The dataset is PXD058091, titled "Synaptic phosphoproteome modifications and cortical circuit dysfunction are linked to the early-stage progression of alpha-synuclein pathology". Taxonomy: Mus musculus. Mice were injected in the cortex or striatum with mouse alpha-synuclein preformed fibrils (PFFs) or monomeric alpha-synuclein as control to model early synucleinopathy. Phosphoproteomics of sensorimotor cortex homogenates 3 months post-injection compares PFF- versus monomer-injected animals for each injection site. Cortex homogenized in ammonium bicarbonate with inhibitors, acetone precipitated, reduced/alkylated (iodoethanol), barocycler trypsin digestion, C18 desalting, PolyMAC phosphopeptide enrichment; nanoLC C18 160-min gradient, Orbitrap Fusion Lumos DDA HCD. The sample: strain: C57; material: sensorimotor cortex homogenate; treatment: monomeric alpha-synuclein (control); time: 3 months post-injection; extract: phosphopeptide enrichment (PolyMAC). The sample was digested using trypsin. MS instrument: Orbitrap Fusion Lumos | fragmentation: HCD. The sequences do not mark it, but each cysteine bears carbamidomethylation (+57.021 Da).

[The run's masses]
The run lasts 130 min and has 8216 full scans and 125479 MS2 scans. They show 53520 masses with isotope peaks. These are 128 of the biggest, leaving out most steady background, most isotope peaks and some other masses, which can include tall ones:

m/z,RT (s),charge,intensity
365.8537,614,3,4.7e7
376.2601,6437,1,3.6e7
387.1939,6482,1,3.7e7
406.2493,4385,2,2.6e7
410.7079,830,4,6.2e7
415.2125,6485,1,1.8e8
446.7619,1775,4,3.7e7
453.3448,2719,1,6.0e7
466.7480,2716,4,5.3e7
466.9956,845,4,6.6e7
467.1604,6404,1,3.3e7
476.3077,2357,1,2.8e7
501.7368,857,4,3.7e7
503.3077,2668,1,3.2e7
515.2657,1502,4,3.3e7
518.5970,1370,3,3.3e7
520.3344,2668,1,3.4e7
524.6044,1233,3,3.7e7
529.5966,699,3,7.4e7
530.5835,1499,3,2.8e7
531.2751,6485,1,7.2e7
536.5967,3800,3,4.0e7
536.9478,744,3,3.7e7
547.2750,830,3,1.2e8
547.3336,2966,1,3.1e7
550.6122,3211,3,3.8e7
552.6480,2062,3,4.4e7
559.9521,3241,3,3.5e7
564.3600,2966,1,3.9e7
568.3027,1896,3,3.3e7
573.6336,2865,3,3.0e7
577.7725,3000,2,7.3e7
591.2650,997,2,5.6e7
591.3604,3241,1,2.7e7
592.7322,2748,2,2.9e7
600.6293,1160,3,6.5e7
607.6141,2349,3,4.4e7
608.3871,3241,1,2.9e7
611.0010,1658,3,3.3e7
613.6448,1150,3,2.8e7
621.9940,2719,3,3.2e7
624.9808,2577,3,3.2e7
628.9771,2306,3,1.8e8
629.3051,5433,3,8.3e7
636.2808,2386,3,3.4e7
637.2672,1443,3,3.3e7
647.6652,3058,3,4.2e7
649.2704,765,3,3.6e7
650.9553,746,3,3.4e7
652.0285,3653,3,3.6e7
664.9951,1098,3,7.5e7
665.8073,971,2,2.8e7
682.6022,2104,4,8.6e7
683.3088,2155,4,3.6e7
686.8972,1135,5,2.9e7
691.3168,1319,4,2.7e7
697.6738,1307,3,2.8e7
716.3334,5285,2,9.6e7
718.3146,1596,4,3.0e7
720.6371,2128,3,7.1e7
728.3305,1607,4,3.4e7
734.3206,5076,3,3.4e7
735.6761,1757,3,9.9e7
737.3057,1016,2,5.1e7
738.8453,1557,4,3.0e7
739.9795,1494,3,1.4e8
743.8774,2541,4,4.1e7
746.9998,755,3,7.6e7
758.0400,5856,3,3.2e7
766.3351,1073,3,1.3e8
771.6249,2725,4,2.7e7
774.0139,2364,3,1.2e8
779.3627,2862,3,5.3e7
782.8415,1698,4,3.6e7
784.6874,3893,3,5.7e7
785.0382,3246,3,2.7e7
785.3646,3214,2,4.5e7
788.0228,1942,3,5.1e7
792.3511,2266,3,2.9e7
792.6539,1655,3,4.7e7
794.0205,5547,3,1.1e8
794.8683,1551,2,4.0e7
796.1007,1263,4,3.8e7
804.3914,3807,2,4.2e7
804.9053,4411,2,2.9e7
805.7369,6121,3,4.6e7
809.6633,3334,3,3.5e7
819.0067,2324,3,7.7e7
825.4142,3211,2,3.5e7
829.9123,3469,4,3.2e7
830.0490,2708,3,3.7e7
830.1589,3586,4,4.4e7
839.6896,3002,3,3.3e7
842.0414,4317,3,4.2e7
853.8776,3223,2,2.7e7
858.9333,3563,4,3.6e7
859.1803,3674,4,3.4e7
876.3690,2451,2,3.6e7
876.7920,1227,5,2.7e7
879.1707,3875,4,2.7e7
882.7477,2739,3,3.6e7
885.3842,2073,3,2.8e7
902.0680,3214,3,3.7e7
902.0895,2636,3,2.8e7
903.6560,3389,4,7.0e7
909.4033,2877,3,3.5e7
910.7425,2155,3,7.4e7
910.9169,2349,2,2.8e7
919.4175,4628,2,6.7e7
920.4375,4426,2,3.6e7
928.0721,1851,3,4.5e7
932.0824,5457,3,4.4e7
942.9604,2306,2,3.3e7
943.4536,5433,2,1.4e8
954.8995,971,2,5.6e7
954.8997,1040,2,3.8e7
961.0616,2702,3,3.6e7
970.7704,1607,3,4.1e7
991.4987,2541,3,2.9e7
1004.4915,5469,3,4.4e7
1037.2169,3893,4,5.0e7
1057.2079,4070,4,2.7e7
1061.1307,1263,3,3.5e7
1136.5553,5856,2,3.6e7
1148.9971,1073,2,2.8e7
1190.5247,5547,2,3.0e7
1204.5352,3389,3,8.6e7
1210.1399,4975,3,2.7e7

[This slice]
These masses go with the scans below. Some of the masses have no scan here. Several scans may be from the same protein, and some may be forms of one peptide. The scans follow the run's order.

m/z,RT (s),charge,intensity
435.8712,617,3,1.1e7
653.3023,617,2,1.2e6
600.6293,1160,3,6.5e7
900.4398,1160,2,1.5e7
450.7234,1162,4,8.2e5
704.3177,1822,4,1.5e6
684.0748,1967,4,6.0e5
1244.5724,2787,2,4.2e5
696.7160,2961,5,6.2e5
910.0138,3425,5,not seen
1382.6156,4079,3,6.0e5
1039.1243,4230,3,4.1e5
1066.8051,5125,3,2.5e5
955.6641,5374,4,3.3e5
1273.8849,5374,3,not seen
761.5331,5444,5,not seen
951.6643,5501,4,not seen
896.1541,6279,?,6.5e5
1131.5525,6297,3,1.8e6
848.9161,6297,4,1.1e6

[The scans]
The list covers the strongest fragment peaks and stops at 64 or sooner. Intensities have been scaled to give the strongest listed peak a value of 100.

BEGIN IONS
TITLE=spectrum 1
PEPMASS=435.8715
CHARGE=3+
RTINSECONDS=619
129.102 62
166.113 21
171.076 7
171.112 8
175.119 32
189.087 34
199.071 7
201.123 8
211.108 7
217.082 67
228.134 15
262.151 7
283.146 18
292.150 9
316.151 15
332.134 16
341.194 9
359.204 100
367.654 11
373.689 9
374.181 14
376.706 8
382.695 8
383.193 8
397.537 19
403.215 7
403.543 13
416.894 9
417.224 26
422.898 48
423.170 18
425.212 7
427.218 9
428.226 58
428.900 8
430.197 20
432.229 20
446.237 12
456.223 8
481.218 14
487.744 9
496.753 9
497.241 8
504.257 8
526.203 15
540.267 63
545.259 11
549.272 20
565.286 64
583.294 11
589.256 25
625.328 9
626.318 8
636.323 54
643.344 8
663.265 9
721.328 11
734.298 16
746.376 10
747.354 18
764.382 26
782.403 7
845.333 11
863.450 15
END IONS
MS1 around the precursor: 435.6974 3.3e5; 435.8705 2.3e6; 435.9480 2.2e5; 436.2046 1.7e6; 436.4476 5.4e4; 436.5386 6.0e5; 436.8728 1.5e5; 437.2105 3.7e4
Putative peptide: KSEVQAHS[+79.9663]PSR (99%)
Protein: Microtubule-associated protein 2 (Map2, P20357)
Interpreted peaks: 175.119 [y1]; 262.151 [y2]; 359.204 [y3]; 526.203 [y4]; 663.265 [y5]; 332.134 [y5++]; 734.298 [y6]; 367.654 [y6++]; 481.218 [y8++]; 589.256 [y10++]; 643.344 [b6]; 341.194 [y3-H2O]; 428.226 [y4-H3PO4]; 565.286 [y5-H3PO4]; 283.146 [y5-H3PO4++]; 636.323 [y6-H3PO4]; 764.382 [y7-H3PO4]; 845.333 [y7-NH3]; 382.695 [y7-H3PO4++]; 423.170 [y7-NH3++]; 863.450 [y8-H3PO4]; 432.229 [y8-H3PO4++]; 496.753 [y9-H3PO4++]; 540.267 [y10-H3PO4++]; 427.218 [b4-NH3]; 625.328 [b6-H2O]; 626.318 [b6-NH3]; 425.212 [b8-H3PO4++]; 403.215 [p-H3PO4+++]; 430.197 [p-NH3+++]; 189.087 [internal SE-CO]; 199.071 [internal SE-H2O]; 217.082 [internal SE]; 228.134 [internal VQ]; 316.151 [internal SEV]

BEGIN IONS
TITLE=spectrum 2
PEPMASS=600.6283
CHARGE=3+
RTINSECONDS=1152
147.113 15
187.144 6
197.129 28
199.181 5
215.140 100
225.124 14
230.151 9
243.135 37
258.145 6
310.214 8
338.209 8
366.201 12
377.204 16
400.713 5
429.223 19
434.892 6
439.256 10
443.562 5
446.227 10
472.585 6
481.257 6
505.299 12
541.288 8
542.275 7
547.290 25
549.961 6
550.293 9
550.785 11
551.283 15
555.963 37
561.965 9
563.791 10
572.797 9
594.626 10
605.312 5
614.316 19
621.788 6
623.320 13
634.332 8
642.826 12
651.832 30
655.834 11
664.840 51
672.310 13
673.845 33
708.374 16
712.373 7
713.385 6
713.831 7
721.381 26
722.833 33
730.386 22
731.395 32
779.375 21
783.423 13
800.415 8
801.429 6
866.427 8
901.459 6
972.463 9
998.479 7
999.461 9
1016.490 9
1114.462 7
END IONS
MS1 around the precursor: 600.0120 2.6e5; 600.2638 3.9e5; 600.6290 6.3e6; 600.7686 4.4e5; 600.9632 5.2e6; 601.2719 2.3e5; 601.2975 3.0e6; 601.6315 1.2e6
Putative peptide: ELITTKDTS[+79.9663]PEKTEK (98%)
Protein: Microtubule-associated protein 2 (Map2, P20357)
Interpreted peaks: 147.113 [y1]; 377.204 [y3]; 505.299 [y4]; 731.395 [y6]; 366.201 [y6++]; 1114.462 [y9]; 621.788 [y10++]; 672.310 [y11++]; 722.833 [y12++]; 779.375 [y13++]; 243.135 [b2]; 258.145 [y2-H2O]; 713.385 [y6-H2O]; 800.415 [y7-H3PO4]; 400.713 [y7-H3PO4++]; 901.459 [y8-H3PO4]; 1016.490 [y9-H3PO4]; 572.797 [y10-H3PO4++]; 623.320 [y11-H3PO4++]; 673.845 [y12-H3PO4++]; 713.831 [y12-H2O++]; 730.386 [y13-H3PO4++]; 225.124 [b2-H2O]; 338.209 [b3-H2O]; 439.256 [b4-H2O]; 783.423 [b7-H2O]; 215.140 [a2]; 594.626 [p-H2O+++]; 230.151 [internal TK]; 446.227 [internal TTKD]

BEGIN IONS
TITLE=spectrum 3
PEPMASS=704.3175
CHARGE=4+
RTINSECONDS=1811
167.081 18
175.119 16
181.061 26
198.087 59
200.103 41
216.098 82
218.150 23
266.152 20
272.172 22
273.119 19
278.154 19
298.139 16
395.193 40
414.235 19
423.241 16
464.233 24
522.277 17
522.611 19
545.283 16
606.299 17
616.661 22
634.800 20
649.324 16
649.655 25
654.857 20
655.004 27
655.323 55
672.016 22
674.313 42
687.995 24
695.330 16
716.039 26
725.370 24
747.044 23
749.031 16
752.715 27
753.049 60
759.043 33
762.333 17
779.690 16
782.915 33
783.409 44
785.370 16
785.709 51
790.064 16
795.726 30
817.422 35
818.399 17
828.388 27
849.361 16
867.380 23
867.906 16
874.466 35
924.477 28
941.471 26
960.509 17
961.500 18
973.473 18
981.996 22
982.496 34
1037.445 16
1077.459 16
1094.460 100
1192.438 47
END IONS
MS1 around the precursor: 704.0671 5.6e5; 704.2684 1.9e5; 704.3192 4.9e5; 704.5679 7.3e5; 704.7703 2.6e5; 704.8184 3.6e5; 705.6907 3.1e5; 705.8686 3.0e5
Putative peptide: GSAQES[+79.9663]LDTIS[+79.9663]PKNQHDEKELQAK via the M+1 peak (30%)
Protein: Microtubule-associated protein 2 (Map2, P20357), if the peptide is right
Interpreted peaks: 218.150 [y2]; 423.241 [y7++]; 960.509 [y8]; 782.915 [y13++]; 522.277 [y13+++]; 973.473 [y16++]; 649.324 [y16+++]; 216.098 [b3]; 414.235 [y7-H2O++]; 725.370 [y12-H2O++]; 817.422 [y14-H3PO4++]; 924.477 [y16-H3PO4++]; 981.996 [y17-H3PO4++]; 198.087 [b3-H2O]; 522.611 [y13+++ iso1]; 649.655 [y16+++ iso1]; 982.496 [y17-H3PO4++ iso1]

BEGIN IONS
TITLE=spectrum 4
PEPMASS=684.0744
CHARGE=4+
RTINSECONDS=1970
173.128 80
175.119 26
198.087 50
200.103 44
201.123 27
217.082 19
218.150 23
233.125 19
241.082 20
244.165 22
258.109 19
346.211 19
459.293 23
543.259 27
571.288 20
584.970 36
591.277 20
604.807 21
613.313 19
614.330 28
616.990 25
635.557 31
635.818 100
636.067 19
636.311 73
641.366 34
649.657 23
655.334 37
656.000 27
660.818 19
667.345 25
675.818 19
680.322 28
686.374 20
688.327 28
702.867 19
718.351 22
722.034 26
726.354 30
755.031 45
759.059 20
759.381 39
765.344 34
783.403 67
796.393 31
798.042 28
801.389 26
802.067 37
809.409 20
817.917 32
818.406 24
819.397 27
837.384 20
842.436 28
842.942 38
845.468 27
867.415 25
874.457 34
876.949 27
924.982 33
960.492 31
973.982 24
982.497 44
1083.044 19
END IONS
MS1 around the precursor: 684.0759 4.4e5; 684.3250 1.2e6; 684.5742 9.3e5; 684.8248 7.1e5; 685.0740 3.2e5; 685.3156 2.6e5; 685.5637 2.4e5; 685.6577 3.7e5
Putative peptide: GSAQESLDTIS[+79.9663]PKNQHDEKELQAK (55%) / GSAQES[+79.9663]LDTISPKNQHDEKELQAK (10%) / GS[+79.9663]AQESLDTISPKNQHDEKELQAK (10%) / GSAQESLDT[+79.9663]ISPKNQHDEKELQAK (10%)
Protein: Microtubule-associated protein 2 (Map2, P20357)
Interpreted peaks under the best match: 218.150 [y2]; 346.211 [y3]; 459.293 [y4]; 845.468 [y7]; 960.492 [y8]; 613.313 [y10++]; 201.123 [y2-NH3]; 604.807 [y10-NH3++]; 198.087 [b3-H2O]

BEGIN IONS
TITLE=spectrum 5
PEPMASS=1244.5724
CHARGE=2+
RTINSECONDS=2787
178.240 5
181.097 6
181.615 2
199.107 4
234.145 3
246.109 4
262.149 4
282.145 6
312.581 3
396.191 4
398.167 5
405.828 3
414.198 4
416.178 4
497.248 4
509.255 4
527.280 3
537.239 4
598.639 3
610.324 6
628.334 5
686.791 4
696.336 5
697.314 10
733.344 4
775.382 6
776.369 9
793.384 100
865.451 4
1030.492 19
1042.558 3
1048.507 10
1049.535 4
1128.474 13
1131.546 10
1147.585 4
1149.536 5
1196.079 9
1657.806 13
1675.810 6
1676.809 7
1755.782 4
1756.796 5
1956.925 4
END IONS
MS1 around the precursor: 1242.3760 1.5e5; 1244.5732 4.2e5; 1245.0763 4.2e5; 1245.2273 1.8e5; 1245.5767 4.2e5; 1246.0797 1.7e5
Putative peptide: SGTSTPTTPGSTAITPGT[+79.9663]PPSYSSR (80%) / SGTSTPTTPGSTAIT[+79.9663]PGTPPSYSSR (5%)
Protein: Microtubule-associated protein 2 (Map2, P20357)
Interpreted peaks under the best match: 262.149 [y2]; 696.336 [y6]; 793.384 [y7]; 1128.474 [y10]; 1755.782 [y17]; 246.109 [b3]; 733.344 [b8]; 775.382 [y7-H2O]; 776.369 [y7-NH3]; 1030.492 [y10-H3PO4]; 1131.546 [y11-H3PO4]; 1657.806 [y17-H3PO4]; 416.178 [b5-H2O]; 181.097 [internal TP-H2O]; 199.107 [internal TP]; 282.145 [internal PPS]; 414.198 [internal PGSTA]; 527.280 [internal PGSTAI]; 1756.796 [y17 iso1]

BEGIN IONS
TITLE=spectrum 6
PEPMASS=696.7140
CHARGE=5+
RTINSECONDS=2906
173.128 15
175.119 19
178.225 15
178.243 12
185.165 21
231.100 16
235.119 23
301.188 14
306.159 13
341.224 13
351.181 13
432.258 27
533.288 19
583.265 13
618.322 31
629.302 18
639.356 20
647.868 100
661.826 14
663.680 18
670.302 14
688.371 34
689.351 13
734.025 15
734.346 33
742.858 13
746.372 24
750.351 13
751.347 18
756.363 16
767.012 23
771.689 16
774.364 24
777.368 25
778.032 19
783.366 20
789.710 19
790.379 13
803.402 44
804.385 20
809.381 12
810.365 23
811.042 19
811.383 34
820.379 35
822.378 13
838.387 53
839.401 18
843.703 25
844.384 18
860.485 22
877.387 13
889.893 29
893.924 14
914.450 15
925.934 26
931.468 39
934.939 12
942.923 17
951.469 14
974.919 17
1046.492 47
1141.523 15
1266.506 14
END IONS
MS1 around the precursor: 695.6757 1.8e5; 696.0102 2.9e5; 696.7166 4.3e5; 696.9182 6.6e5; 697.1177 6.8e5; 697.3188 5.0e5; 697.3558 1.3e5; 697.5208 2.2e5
Putative peptide: APHWTSASLTEAAAHPHS[+79.9663]PEM[+15.9949]KDQGGAGEGLSR (95%)
Protein: Microtubule-associated protein 2 (Map2, P20357)
Interpreted peaks: 175.119 [y1]; 432.258 [y4]; 618.322 [y6]; 689.351 [y7]; 746.372 [y8]; 803.402 [y9]; 931.468 [y10]; 1046.492 [y11]; 774.364 [y15++]; 974.919 [y18++]; 767.012 [y22+++]; 843.703 [y24+++]; 306.159 [b3]; 751.347 [b7]; 838.387 [b8]; 951.469 [b9]; 925.934 [y18-H3PO4++]; 942.923 [y18-CH4SO++]; 820.379 [b8-H2O]; 351.181 [internal AAAH]

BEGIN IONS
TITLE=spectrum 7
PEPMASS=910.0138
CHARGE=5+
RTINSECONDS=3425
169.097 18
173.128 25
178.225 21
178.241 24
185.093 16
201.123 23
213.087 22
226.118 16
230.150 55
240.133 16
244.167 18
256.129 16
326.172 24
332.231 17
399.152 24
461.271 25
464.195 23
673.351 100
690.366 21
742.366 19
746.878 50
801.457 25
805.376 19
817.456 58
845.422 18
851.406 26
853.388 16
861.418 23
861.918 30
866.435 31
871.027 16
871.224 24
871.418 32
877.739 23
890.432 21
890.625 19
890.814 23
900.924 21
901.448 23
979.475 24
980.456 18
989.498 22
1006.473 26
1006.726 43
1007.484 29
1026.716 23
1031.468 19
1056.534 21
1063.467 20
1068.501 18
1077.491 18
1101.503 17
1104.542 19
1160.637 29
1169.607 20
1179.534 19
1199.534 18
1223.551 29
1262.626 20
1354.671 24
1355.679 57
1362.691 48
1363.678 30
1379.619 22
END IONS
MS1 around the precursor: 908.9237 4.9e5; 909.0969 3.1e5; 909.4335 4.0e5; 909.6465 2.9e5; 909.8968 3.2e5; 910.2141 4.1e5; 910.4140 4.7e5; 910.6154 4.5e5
Putative peptide: VTKPDLVHQEAVDKEES[+79.9663]YES[+79.9663]SGEHESLTMESLKPDEGKK (10%) / VTKPDLVHQEAVDKEES[+79.9663]YESS[+79.9663]GEHESLTMESLKPDEGKK (10%) / VTKPDLVHQEAVDKEES[+79.9663]YESSGEHES[+79.9663]LTMESLKPDEGKK (5%) / VTKPDLVHQEAVDKEESYES[+79.9663]S[+79.9663]GEHESLTMESLKPDEGKK (5%)
Protein: Microtubule-associated protein 2 (Map2, P20357), if the peptide is right
Interpreted peaks under the best match: 332.231 [y3]; 461.271 [y4]; 673.351 [y6]; 801.457 [y7]; 1362.691 [y12]; 979.475 [y17++]; 1199.534 [y21++]; 201.123 [b2]; 901.448 [b16-NH3++]; 173.128 [a2]; 890.432 [p-H3PO4^5]; 326.172 [internal PDL]; 399.152 [internal PDEG]; 890.625 [p-H3PO4^5 iso1]

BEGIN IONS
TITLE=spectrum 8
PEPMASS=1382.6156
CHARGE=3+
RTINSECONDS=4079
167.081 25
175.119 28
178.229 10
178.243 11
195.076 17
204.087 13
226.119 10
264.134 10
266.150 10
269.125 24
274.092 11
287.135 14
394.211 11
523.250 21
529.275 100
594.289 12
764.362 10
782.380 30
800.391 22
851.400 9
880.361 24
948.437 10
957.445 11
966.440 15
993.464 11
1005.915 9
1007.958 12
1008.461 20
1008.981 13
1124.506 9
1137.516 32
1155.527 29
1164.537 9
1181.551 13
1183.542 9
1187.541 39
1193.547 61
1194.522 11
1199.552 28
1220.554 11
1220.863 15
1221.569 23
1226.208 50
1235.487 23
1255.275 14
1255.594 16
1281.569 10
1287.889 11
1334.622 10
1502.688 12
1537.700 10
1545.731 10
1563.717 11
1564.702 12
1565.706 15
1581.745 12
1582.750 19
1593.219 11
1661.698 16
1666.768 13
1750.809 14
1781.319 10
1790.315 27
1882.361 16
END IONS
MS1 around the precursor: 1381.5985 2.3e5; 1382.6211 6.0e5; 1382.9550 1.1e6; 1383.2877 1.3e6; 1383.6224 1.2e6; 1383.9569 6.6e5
Putative peptide: ASQPSPPAQEAGYSTLAQSYTPDHPSELPEEPSS[+79.9663]PQER (45%) / ASQPSPPAQEAGYSTLAQSYTPDHPSELPEEPS[+79.9663]SPQER (15%)
Protein: Microtubule-associated protein 2 (Map2, P20357), if the peptide is right
Interpreted peaks under the best match: 175.119 [y1]; 529.275 [y4]; 880.361 [y7]; 1235.487 [y10]; 1661.698 [y14]; 1005.915 [y17++]; 287.135 [b3]; 993.464 [b10]; 782.380 [y7-H3PO4]; 1137.516 [y10-H3PO4]; 1563.717 [y14-H3PO4]; 269.125 [b3-H2O]; 266.150 [internal PPA]; 394.211 [internal PPAQ]; 523.250 [internal PPAQE]; 594.289 [internal PPAQEA]

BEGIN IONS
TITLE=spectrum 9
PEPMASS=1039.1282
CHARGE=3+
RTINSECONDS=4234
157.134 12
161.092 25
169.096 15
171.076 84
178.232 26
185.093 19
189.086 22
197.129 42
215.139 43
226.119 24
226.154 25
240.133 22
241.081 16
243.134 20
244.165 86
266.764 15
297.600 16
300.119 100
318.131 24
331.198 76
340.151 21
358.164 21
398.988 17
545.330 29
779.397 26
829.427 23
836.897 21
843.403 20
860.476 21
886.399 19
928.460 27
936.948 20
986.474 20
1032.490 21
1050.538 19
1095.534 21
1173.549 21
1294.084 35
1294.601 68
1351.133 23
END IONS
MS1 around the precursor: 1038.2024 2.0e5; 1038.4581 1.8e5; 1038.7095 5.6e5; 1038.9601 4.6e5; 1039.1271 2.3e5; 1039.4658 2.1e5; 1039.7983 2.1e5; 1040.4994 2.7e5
Putative peptide: STELGSDYYELSDSRGS[+79.9663]AQESLDTISPK (40%) / STELGSDYYELSDS[+79.9663]RGSAQESLDTISPK (30%) / STELGSDYYELSDSRGSAQES[+79.9663]LDTISPK (15%)
Protein: Microtubule-associated protein 2 (Map2, P20357)
Interpreted peaks under the best match: 244.165 [y2]; 331.198 [y3]; 545.330 [y5]; 860.476 [y8]; 189.086 [b2]; 318.131 [b3]; 226.154 [y2-H2O]; 779.397 [y15-H3PO4++]; 1294.084 [y24-H3PO4++]; 171.076 [b2-H2O]; 300.119 [b3-H2O]; 161.092 [a2]; 185.093 [internal SP]; 197.129 [internal TI-H2O]; 215.139 [internal TI]; 243.134 [internal EL]

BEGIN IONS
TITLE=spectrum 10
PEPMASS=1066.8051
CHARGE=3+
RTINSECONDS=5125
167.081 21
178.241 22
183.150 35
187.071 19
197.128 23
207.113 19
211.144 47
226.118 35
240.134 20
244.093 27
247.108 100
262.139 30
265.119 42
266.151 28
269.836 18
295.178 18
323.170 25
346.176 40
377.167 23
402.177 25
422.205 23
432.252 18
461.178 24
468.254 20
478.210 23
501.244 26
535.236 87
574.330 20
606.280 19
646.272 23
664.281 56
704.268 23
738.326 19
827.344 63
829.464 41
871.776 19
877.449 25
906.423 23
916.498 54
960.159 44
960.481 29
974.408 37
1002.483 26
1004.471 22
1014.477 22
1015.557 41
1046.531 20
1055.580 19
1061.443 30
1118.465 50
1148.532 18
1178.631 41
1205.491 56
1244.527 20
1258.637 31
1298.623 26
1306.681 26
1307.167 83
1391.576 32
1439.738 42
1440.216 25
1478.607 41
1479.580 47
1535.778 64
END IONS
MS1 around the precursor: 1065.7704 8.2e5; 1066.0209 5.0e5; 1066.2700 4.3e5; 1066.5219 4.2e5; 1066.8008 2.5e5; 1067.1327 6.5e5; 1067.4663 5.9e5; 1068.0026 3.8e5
Putative peptide: YTVPLPS[+79.9663]PVQDSENLSGESGSFYEGTDDK (75%) / YTVPLPSPVQDS[+79.9663]ENLSGESGSFYEGTDDK (10%)
Protein: Microtubule-associated protein 2 (Map2, P20357)
Interpreted peaks under the best match: 262.139 [y2]; 377.167 [y3]; 478.210 [y4]; 535.236 [y5]; 664.281 [y6]; 827.344 [y7]; 974.408 [y8]; 1061.443 [y9]; 1118.465 [y10]; 1205.491 [y11]; 1391.576 [y13]; 1478.607 [y14]; 265.119 [b2]; 574.330 [b5]; 646.272 [y6-H2O]; 247.108 [b2-H2O]; 346.176 [b3-H2O]; 461.178 [internal PS[+79.9663]PV]; 704.268 [internal PS[+79.9663]PVQD]

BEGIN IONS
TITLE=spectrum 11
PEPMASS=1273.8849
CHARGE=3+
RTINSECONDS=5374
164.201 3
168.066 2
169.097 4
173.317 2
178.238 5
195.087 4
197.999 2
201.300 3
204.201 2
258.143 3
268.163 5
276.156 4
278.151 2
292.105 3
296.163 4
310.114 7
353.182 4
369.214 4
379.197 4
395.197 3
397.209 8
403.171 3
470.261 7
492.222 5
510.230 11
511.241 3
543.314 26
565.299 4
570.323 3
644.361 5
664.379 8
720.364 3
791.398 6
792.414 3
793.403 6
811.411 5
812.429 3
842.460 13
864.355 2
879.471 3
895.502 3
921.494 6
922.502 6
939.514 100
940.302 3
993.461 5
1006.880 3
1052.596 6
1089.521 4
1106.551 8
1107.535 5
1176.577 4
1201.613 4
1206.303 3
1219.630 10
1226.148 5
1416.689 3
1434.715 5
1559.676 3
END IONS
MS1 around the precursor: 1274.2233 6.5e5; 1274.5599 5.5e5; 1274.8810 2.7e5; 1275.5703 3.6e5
Putative peptide: GHDLSPLASDILTNTS[+79.9663]GS[+79.9663]M[+15.9949]DEGDDYLPPTTPAVEK (30%) / GHDLSPLASDILTNTS[+79.9663]GSM[+15.9949]DEGDDY[+79.9663]LPPTTPAVEK (10%) / GHDLSPLASDILTNT[+79.9663]S[+79.9663]GSM[+15.9949]DEGDDYLPPTTPAVEK (10%) / GHDLSPLASDILTNT[+79.9663]SGS[+79.9663]M[+15.9949]DEGDDYLPPTTPAVEK (10%)
Protein: Microtubule-associated protein 2 (Map2, P20357), if the peptide is right
Interpreted peaks under the best match: 276.156 [y2]; 543.314 [y5]; 644.361 [y6]; 842.460 [y8]; 939.514 [y9]; 470.261 [y9++]; 1052.596 [y10]; 195.087 [b2]; 310.114 [b3]; 510.230 [b5]; 720.364 [b7]; 791.398 [b8]; 993.461 [b10]; 1106.551 [b11]; 1219.630 [b12]; 1434.715 [b14]; 258.143 [y2-H2O]; 921.494 [y9-H2O]; 292.105 [b3-H2O]; 492.222 [b5-H2O]; 1201.613 [b12-H2O]; 169.097 [internal PA]; 268.163 [internal PAV]; 369.214 [internal SPLA]; 397.209 [internal PPTT]; 565.299 [internal PPTTPA]; 922.502 [y9-H2O iso1]

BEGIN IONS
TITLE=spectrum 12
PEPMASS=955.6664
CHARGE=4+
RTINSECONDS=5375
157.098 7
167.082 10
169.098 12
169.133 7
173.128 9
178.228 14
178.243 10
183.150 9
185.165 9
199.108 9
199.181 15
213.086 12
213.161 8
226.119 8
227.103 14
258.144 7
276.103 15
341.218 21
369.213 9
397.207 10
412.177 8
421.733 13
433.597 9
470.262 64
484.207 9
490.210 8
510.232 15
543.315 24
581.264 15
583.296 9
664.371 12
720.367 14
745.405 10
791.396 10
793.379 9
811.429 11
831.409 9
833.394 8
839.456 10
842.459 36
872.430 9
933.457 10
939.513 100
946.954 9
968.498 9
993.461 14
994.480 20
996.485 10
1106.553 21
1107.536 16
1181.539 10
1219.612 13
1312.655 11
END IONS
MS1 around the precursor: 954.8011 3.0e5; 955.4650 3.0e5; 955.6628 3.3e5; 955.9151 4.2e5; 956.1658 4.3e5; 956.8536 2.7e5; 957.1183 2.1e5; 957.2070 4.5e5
Putative peptide: GHDLSPLASDILTNTS[+79.9663]GS[+79.9663]M[+15.9949]DEGDDYLPPTTPAVEK (25%) / GHDLSPLASDILTNT[+79.9663]SGS[+79.9663]M[+15.9949]DEGDDYLPPTTPAVEK (15%) / GHDLSPLASDILTNTS[+79.9663]GSM[+15.9949]DEGDDY[+79.9663]LPPTTPAVEK (10%) / GHDLSPLASDILT[+79.9663]NTSGS[+79.9663]M[+15.9949]DEGDDYLPPTTPAVEK (5%)
Protein: Microtubule-associated protein 2 (Map2, P20357), if the peptide is right
Interpreted peaks under the best match: 543.315 [y5]; 745.405 [y7]; 842.459 [y8]; 421.733 [y8++]; 939.513 [y9]; 470.262 [y9++]; 510.232 [b5]; 720.367 [b7]; 791.396 [b8]; 993.461 [b10]; 1106.553 [b11]; 1219.612 [b12]; 258.144 [y2-H2O]; 1312.655 [y12-H2O]; 831.409 [b17-H3PO4++]; 169.098 [internal PA]; 199.108 [internal PT]; 369.213 [internal SPLA]; 397.207 [internal PPTT]

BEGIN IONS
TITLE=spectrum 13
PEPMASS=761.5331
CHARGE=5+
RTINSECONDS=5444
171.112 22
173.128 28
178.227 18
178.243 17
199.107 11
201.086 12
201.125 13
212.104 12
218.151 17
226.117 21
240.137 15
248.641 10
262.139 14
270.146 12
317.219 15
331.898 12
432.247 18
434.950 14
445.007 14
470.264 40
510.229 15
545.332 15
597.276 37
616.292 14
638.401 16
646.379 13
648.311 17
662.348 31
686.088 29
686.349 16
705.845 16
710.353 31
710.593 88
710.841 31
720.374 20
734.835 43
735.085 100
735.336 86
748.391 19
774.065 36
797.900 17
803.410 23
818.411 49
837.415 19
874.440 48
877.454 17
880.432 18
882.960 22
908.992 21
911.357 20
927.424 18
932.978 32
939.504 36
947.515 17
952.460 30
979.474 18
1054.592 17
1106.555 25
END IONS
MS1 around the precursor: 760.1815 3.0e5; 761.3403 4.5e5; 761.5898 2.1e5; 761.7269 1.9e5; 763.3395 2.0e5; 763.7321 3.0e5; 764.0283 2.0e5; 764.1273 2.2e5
Putative peptide: GHDLSPLASDILTNTS[+79.9663]GS[+79.9663]MDEGDDYLPPTTPAVEK (10%) / GHDLSPLASDILT[+79.9663]NTS[+79.9663]GSMDEGDDYLPPTTPAVEK (5%) / GHDLSPLASDILT[+79.9663]NTSGS[+79.9663]MDEGDDYLPPTTPAVEK (5%) / GHDLSPLASDILTNT[+79.9663]S[+79.9663]GSMDEGDDYLPPTTPAVEK (5%)
Protein: Microtubule-associated protein 2 (Map2, P20357), if the peptide is right
Interpreted peaks under the best match: 939.504 [y9]; 470.264 [y9++]; 212.104 [b4++]; 510.229 [b5]; 720.374 [b7]; 1106.555 [b11]

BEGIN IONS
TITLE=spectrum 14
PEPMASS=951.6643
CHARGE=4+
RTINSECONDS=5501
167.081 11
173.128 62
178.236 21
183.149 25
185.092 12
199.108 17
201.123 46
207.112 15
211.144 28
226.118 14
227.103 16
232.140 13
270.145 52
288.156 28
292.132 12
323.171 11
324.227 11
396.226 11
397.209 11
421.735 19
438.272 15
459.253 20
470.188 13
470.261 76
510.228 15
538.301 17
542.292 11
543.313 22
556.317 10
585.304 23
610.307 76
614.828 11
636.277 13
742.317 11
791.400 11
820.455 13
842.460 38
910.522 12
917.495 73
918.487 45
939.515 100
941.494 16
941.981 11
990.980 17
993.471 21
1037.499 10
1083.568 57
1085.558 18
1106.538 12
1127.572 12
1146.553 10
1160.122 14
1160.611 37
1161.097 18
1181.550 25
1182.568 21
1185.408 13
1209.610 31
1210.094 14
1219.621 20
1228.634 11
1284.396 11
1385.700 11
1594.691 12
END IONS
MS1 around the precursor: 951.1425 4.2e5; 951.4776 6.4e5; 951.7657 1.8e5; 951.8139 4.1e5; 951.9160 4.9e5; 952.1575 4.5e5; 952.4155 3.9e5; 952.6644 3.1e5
Putative peptide: GHDLSPLASDILTNTS[+79.9663]GS[+79.9663]MDEGDDYLPPTTPAVEK (15%) / GHDLSPLASDILTNT[+79.9663]S[+79.9663]GSMDEGDDYLPPTTPAVEK (10%) / GHDLSPLASDILTNT[+79.9663]SGS[+79.9663]MDEGDDYLPPTTPAVEK (10%) / GHDLSPLASDILTNTS[+79.9663]GSMDEGDDY[+79.9663]LPPTTPAVEK (5%)
Protein: Microtubule-associated protein 2 (Map2, P20357), if the peptide is right
Interpreted peaks under the best match: 543.313 [y5]; 842.460 [y8]; 421.735 [y8++]; 939.515 [y9]; 470.261 [y9++]; 510.228 [b5]; 791.400 [b8]; 993.471 [b10]; 1106.538 [b11]; 1219.621 [b12]; 610.307 [b12++]; 270.145 [internal TPA]; 397.209 [internal PPTT]

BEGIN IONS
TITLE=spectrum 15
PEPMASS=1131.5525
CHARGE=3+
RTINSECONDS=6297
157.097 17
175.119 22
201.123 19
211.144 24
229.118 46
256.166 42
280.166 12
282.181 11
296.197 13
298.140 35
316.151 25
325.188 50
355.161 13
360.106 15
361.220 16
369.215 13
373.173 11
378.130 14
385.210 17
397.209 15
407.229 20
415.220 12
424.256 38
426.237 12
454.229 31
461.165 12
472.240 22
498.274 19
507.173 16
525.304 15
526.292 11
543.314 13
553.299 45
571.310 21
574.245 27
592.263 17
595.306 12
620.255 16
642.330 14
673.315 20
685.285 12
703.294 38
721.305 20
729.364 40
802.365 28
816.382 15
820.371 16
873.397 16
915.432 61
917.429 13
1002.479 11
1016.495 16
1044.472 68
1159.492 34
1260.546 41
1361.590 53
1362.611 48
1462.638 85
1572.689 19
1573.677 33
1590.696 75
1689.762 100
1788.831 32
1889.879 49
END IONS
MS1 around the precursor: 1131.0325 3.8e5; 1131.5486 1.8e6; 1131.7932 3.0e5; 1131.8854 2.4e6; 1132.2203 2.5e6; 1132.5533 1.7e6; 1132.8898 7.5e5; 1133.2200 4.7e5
Putative peptide: GVVESVVTIEDDFITVVQTTTDEGESGSHSVR (99%)
Protein: Microtubule-associated protein 2 (Map2, P20357)
Interpreted peaks: 175.119 [y1]; 361.220 [y3]; 498.274 [y4]; 642.330 [y6]; 729.364 [y7]; 915.432 [y9]; 1044.472 [y10]; 1159.492 [y11]; 1260.546 [y12]; 1361.590 [y13]; 1462.638 [y14]; 1590.696 [y15]; 1689.762 [y16]; 1788.831 [y17]; 1889.879 [y18]; 157.097 [b2]; 256.166 [b3]; 385.210 [b4]; 472.240 [b5]; 571.310 [b6]; 1572.689 [y15-H2O]; 1573.677 [y15-NH3]; 454.229 [b5-H2O]; 553.299 [b6-H2O]; 543.314 [a6]; 201.123 [internal VT]; 229.118 [internal VE]; 298.140 [internal VES-H2O]; 316.151 [internal VES]; 360.106 [internal EDD]; 378.130 [internal DDF]; 415.220 [internal VVES]; 507.173 [internal EDDF]

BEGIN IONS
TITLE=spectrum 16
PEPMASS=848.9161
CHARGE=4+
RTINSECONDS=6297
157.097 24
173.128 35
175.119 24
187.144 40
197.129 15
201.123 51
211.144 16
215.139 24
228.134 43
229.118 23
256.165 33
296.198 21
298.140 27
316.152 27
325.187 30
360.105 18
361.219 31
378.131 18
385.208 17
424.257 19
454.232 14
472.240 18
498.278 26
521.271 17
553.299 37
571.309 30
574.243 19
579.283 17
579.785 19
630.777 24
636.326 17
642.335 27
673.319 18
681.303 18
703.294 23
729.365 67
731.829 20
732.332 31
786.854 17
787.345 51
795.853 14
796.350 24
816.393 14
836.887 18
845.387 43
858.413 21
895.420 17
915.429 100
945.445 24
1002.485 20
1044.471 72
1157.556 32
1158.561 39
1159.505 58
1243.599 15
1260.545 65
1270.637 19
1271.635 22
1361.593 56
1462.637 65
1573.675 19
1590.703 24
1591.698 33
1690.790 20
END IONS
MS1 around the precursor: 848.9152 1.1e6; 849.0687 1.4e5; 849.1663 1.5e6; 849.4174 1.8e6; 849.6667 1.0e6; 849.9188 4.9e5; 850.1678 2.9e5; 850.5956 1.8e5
Same neutral mass as scan 15, in a different charge state and at about the same time. Shared peaks include scan 15's y7, y9, y10, y11, y12, y13, y14 and y15.
Putative peptide: GVVESVVTIEDDFITVVQTTTDEGESGSHSVR (99%)
Protein: Microtubule-associated protein 2 (Map2, P20357)
Interpreted peaks: 175.119 [y1]; 361.219 [y3]; 498.278 [y4]; 642.335 [y6]; 729.365 [y7]; 858.413 [y8]; 915.429 [y9]; 1044.471 [y10]; 1159.505 [y11]; 1260.545 [y12]; 630.777 [y12++]; 1361.593 [y13]; 681.303 [y13++]; 1462.637 [y14]; 731.829 [y14++]; 1590.703 [y15]; 795.853 [y15++]; 845.387 [y16++]; 945.445 [y18++]; 157.097 [b2]; 256.165 [b3]; 385.208 [b4]; 472.240 [b5]; 571.309 [b6]; 1243.599 [b12]; 1573.675 [y15-NH3]; 786.854 [y15-H2O++]; 787.345 [y15-NH3++]; 454.232 [b5-H2O]; 553.299 [b6-H2O]; 173.128 [internal VT-CO]; 187.144 [internal TI-CO]; 197.129 [internal TI-H2O]; 201.123 [internal VT]; 215.139 [internal TI]; 228.134 [internal VQ]; 229.118 [internal VE]; 298.140 [internal VES-H2O]; 316.152 [internal VES]; 360.105 [internal EDD]; 378.131 [internal DDF]; 732.332 [y14++ iso1]; 796.350 [y15++ iso1]; 1591.698 [y15 iso1]

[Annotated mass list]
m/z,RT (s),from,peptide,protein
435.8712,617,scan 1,KSEVQAHS[+79.9663]PSR,Map2
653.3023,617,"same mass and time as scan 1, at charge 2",KSEVQAHS[+79.9663]PSR,Map2
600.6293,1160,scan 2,ELITTKDTS[+79.9663]PEKTEK,Map2
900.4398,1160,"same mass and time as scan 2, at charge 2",ELITTKDTS[+79.9663]PEKTEK,Map2
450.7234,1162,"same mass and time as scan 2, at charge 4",ELITTKDTS[+79.9663]PEKTEK,Map2
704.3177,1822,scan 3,GSAQES[+79.9663]LDTIS[+79.9663]PKNQHDEKELQAK via the M+1 peak (only a guess),"Map2, if the peptide is right"
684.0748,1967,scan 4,GSAQESLDTIS[+79.9663]PKNQHDEKELQAK (site uncertain),Map2
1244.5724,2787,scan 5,SGTSTPTTPGSTAITPGT[+79.9663]PPSYSSR (site uncertain),Map2
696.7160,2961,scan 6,APHWTSASLTEAAAHPHS[+79.9663]PEM[+15.9949]KDQGGAGEGLSR,Map2
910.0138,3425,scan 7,VTKPDLVHQEAVDKEES[+79.9663]YES[+79.9663]SGEHESLTMESLKPDEGKK (only a guess),"Map2, if the peptide is right"
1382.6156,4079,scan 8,ASQPSPPAQEAGYSTLAQSYTPDHPSELPEEPSS[+79.9663]PQER (only a guess),"Map2, if the peptide is right"
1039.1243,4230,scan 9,STELGSDYYELSDSRGS[+79.9663]AQESLDTISPK (site uncertain),Map2
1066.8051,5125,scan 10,YTVPLPS[+79.9663]PVQDSENLSGESGSFYEGTDDK (site uncertain),Map2
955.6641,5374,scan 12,GHDLSPLASDILTNTS[+79.9663]GS[+79.9663]M[+15.9949]DEGDDYLPPTTPAVEK (only a guess),"Map2, if the peptide is right"
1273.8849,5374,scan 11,GHDLSPLASDILTNTS[+79.9663]GS[+79.9663]M[+15.9949]DEGDDYLPPTTPAVEK (only a guess),"Map2, if the peptide is right"
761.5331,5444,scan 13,GHDLSPLASDILTNTS[+79.9663]GS[+79.9663]MDEGDDYLPPTTPAVEK (only a guess),"Map2, if the peptide is right"
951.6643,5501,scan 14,GHDLSPLASDILTNTS[+79.9663]GS[+79.9663]MDEGDDYLPPTTPAVEK (only a guess),"Map2, if the peptide is right"
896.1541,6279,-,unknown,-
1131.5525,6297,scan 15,GVVESVVTIEDDFITVVQTTTDEGESGSHSVR,Map2
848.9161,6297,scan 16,GVVESVVTIEDDFITVVQTTTDEGESGSHSVR,Map2

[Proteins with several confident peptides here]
- Scans 1, 2, 4, 5, 6, 9, 10, 15 and 16: 8 peptides of Microtubule-associated protein 2 (Map2, P20357). These scans cover residues 11-43, 583-621, 877-905, 1005-1019, 1285-1316, 1478-1488 and 1592-1616 of its 1828 residues. Scans 3, 7, 8, 11, 12, 13 and 14 may belong here too.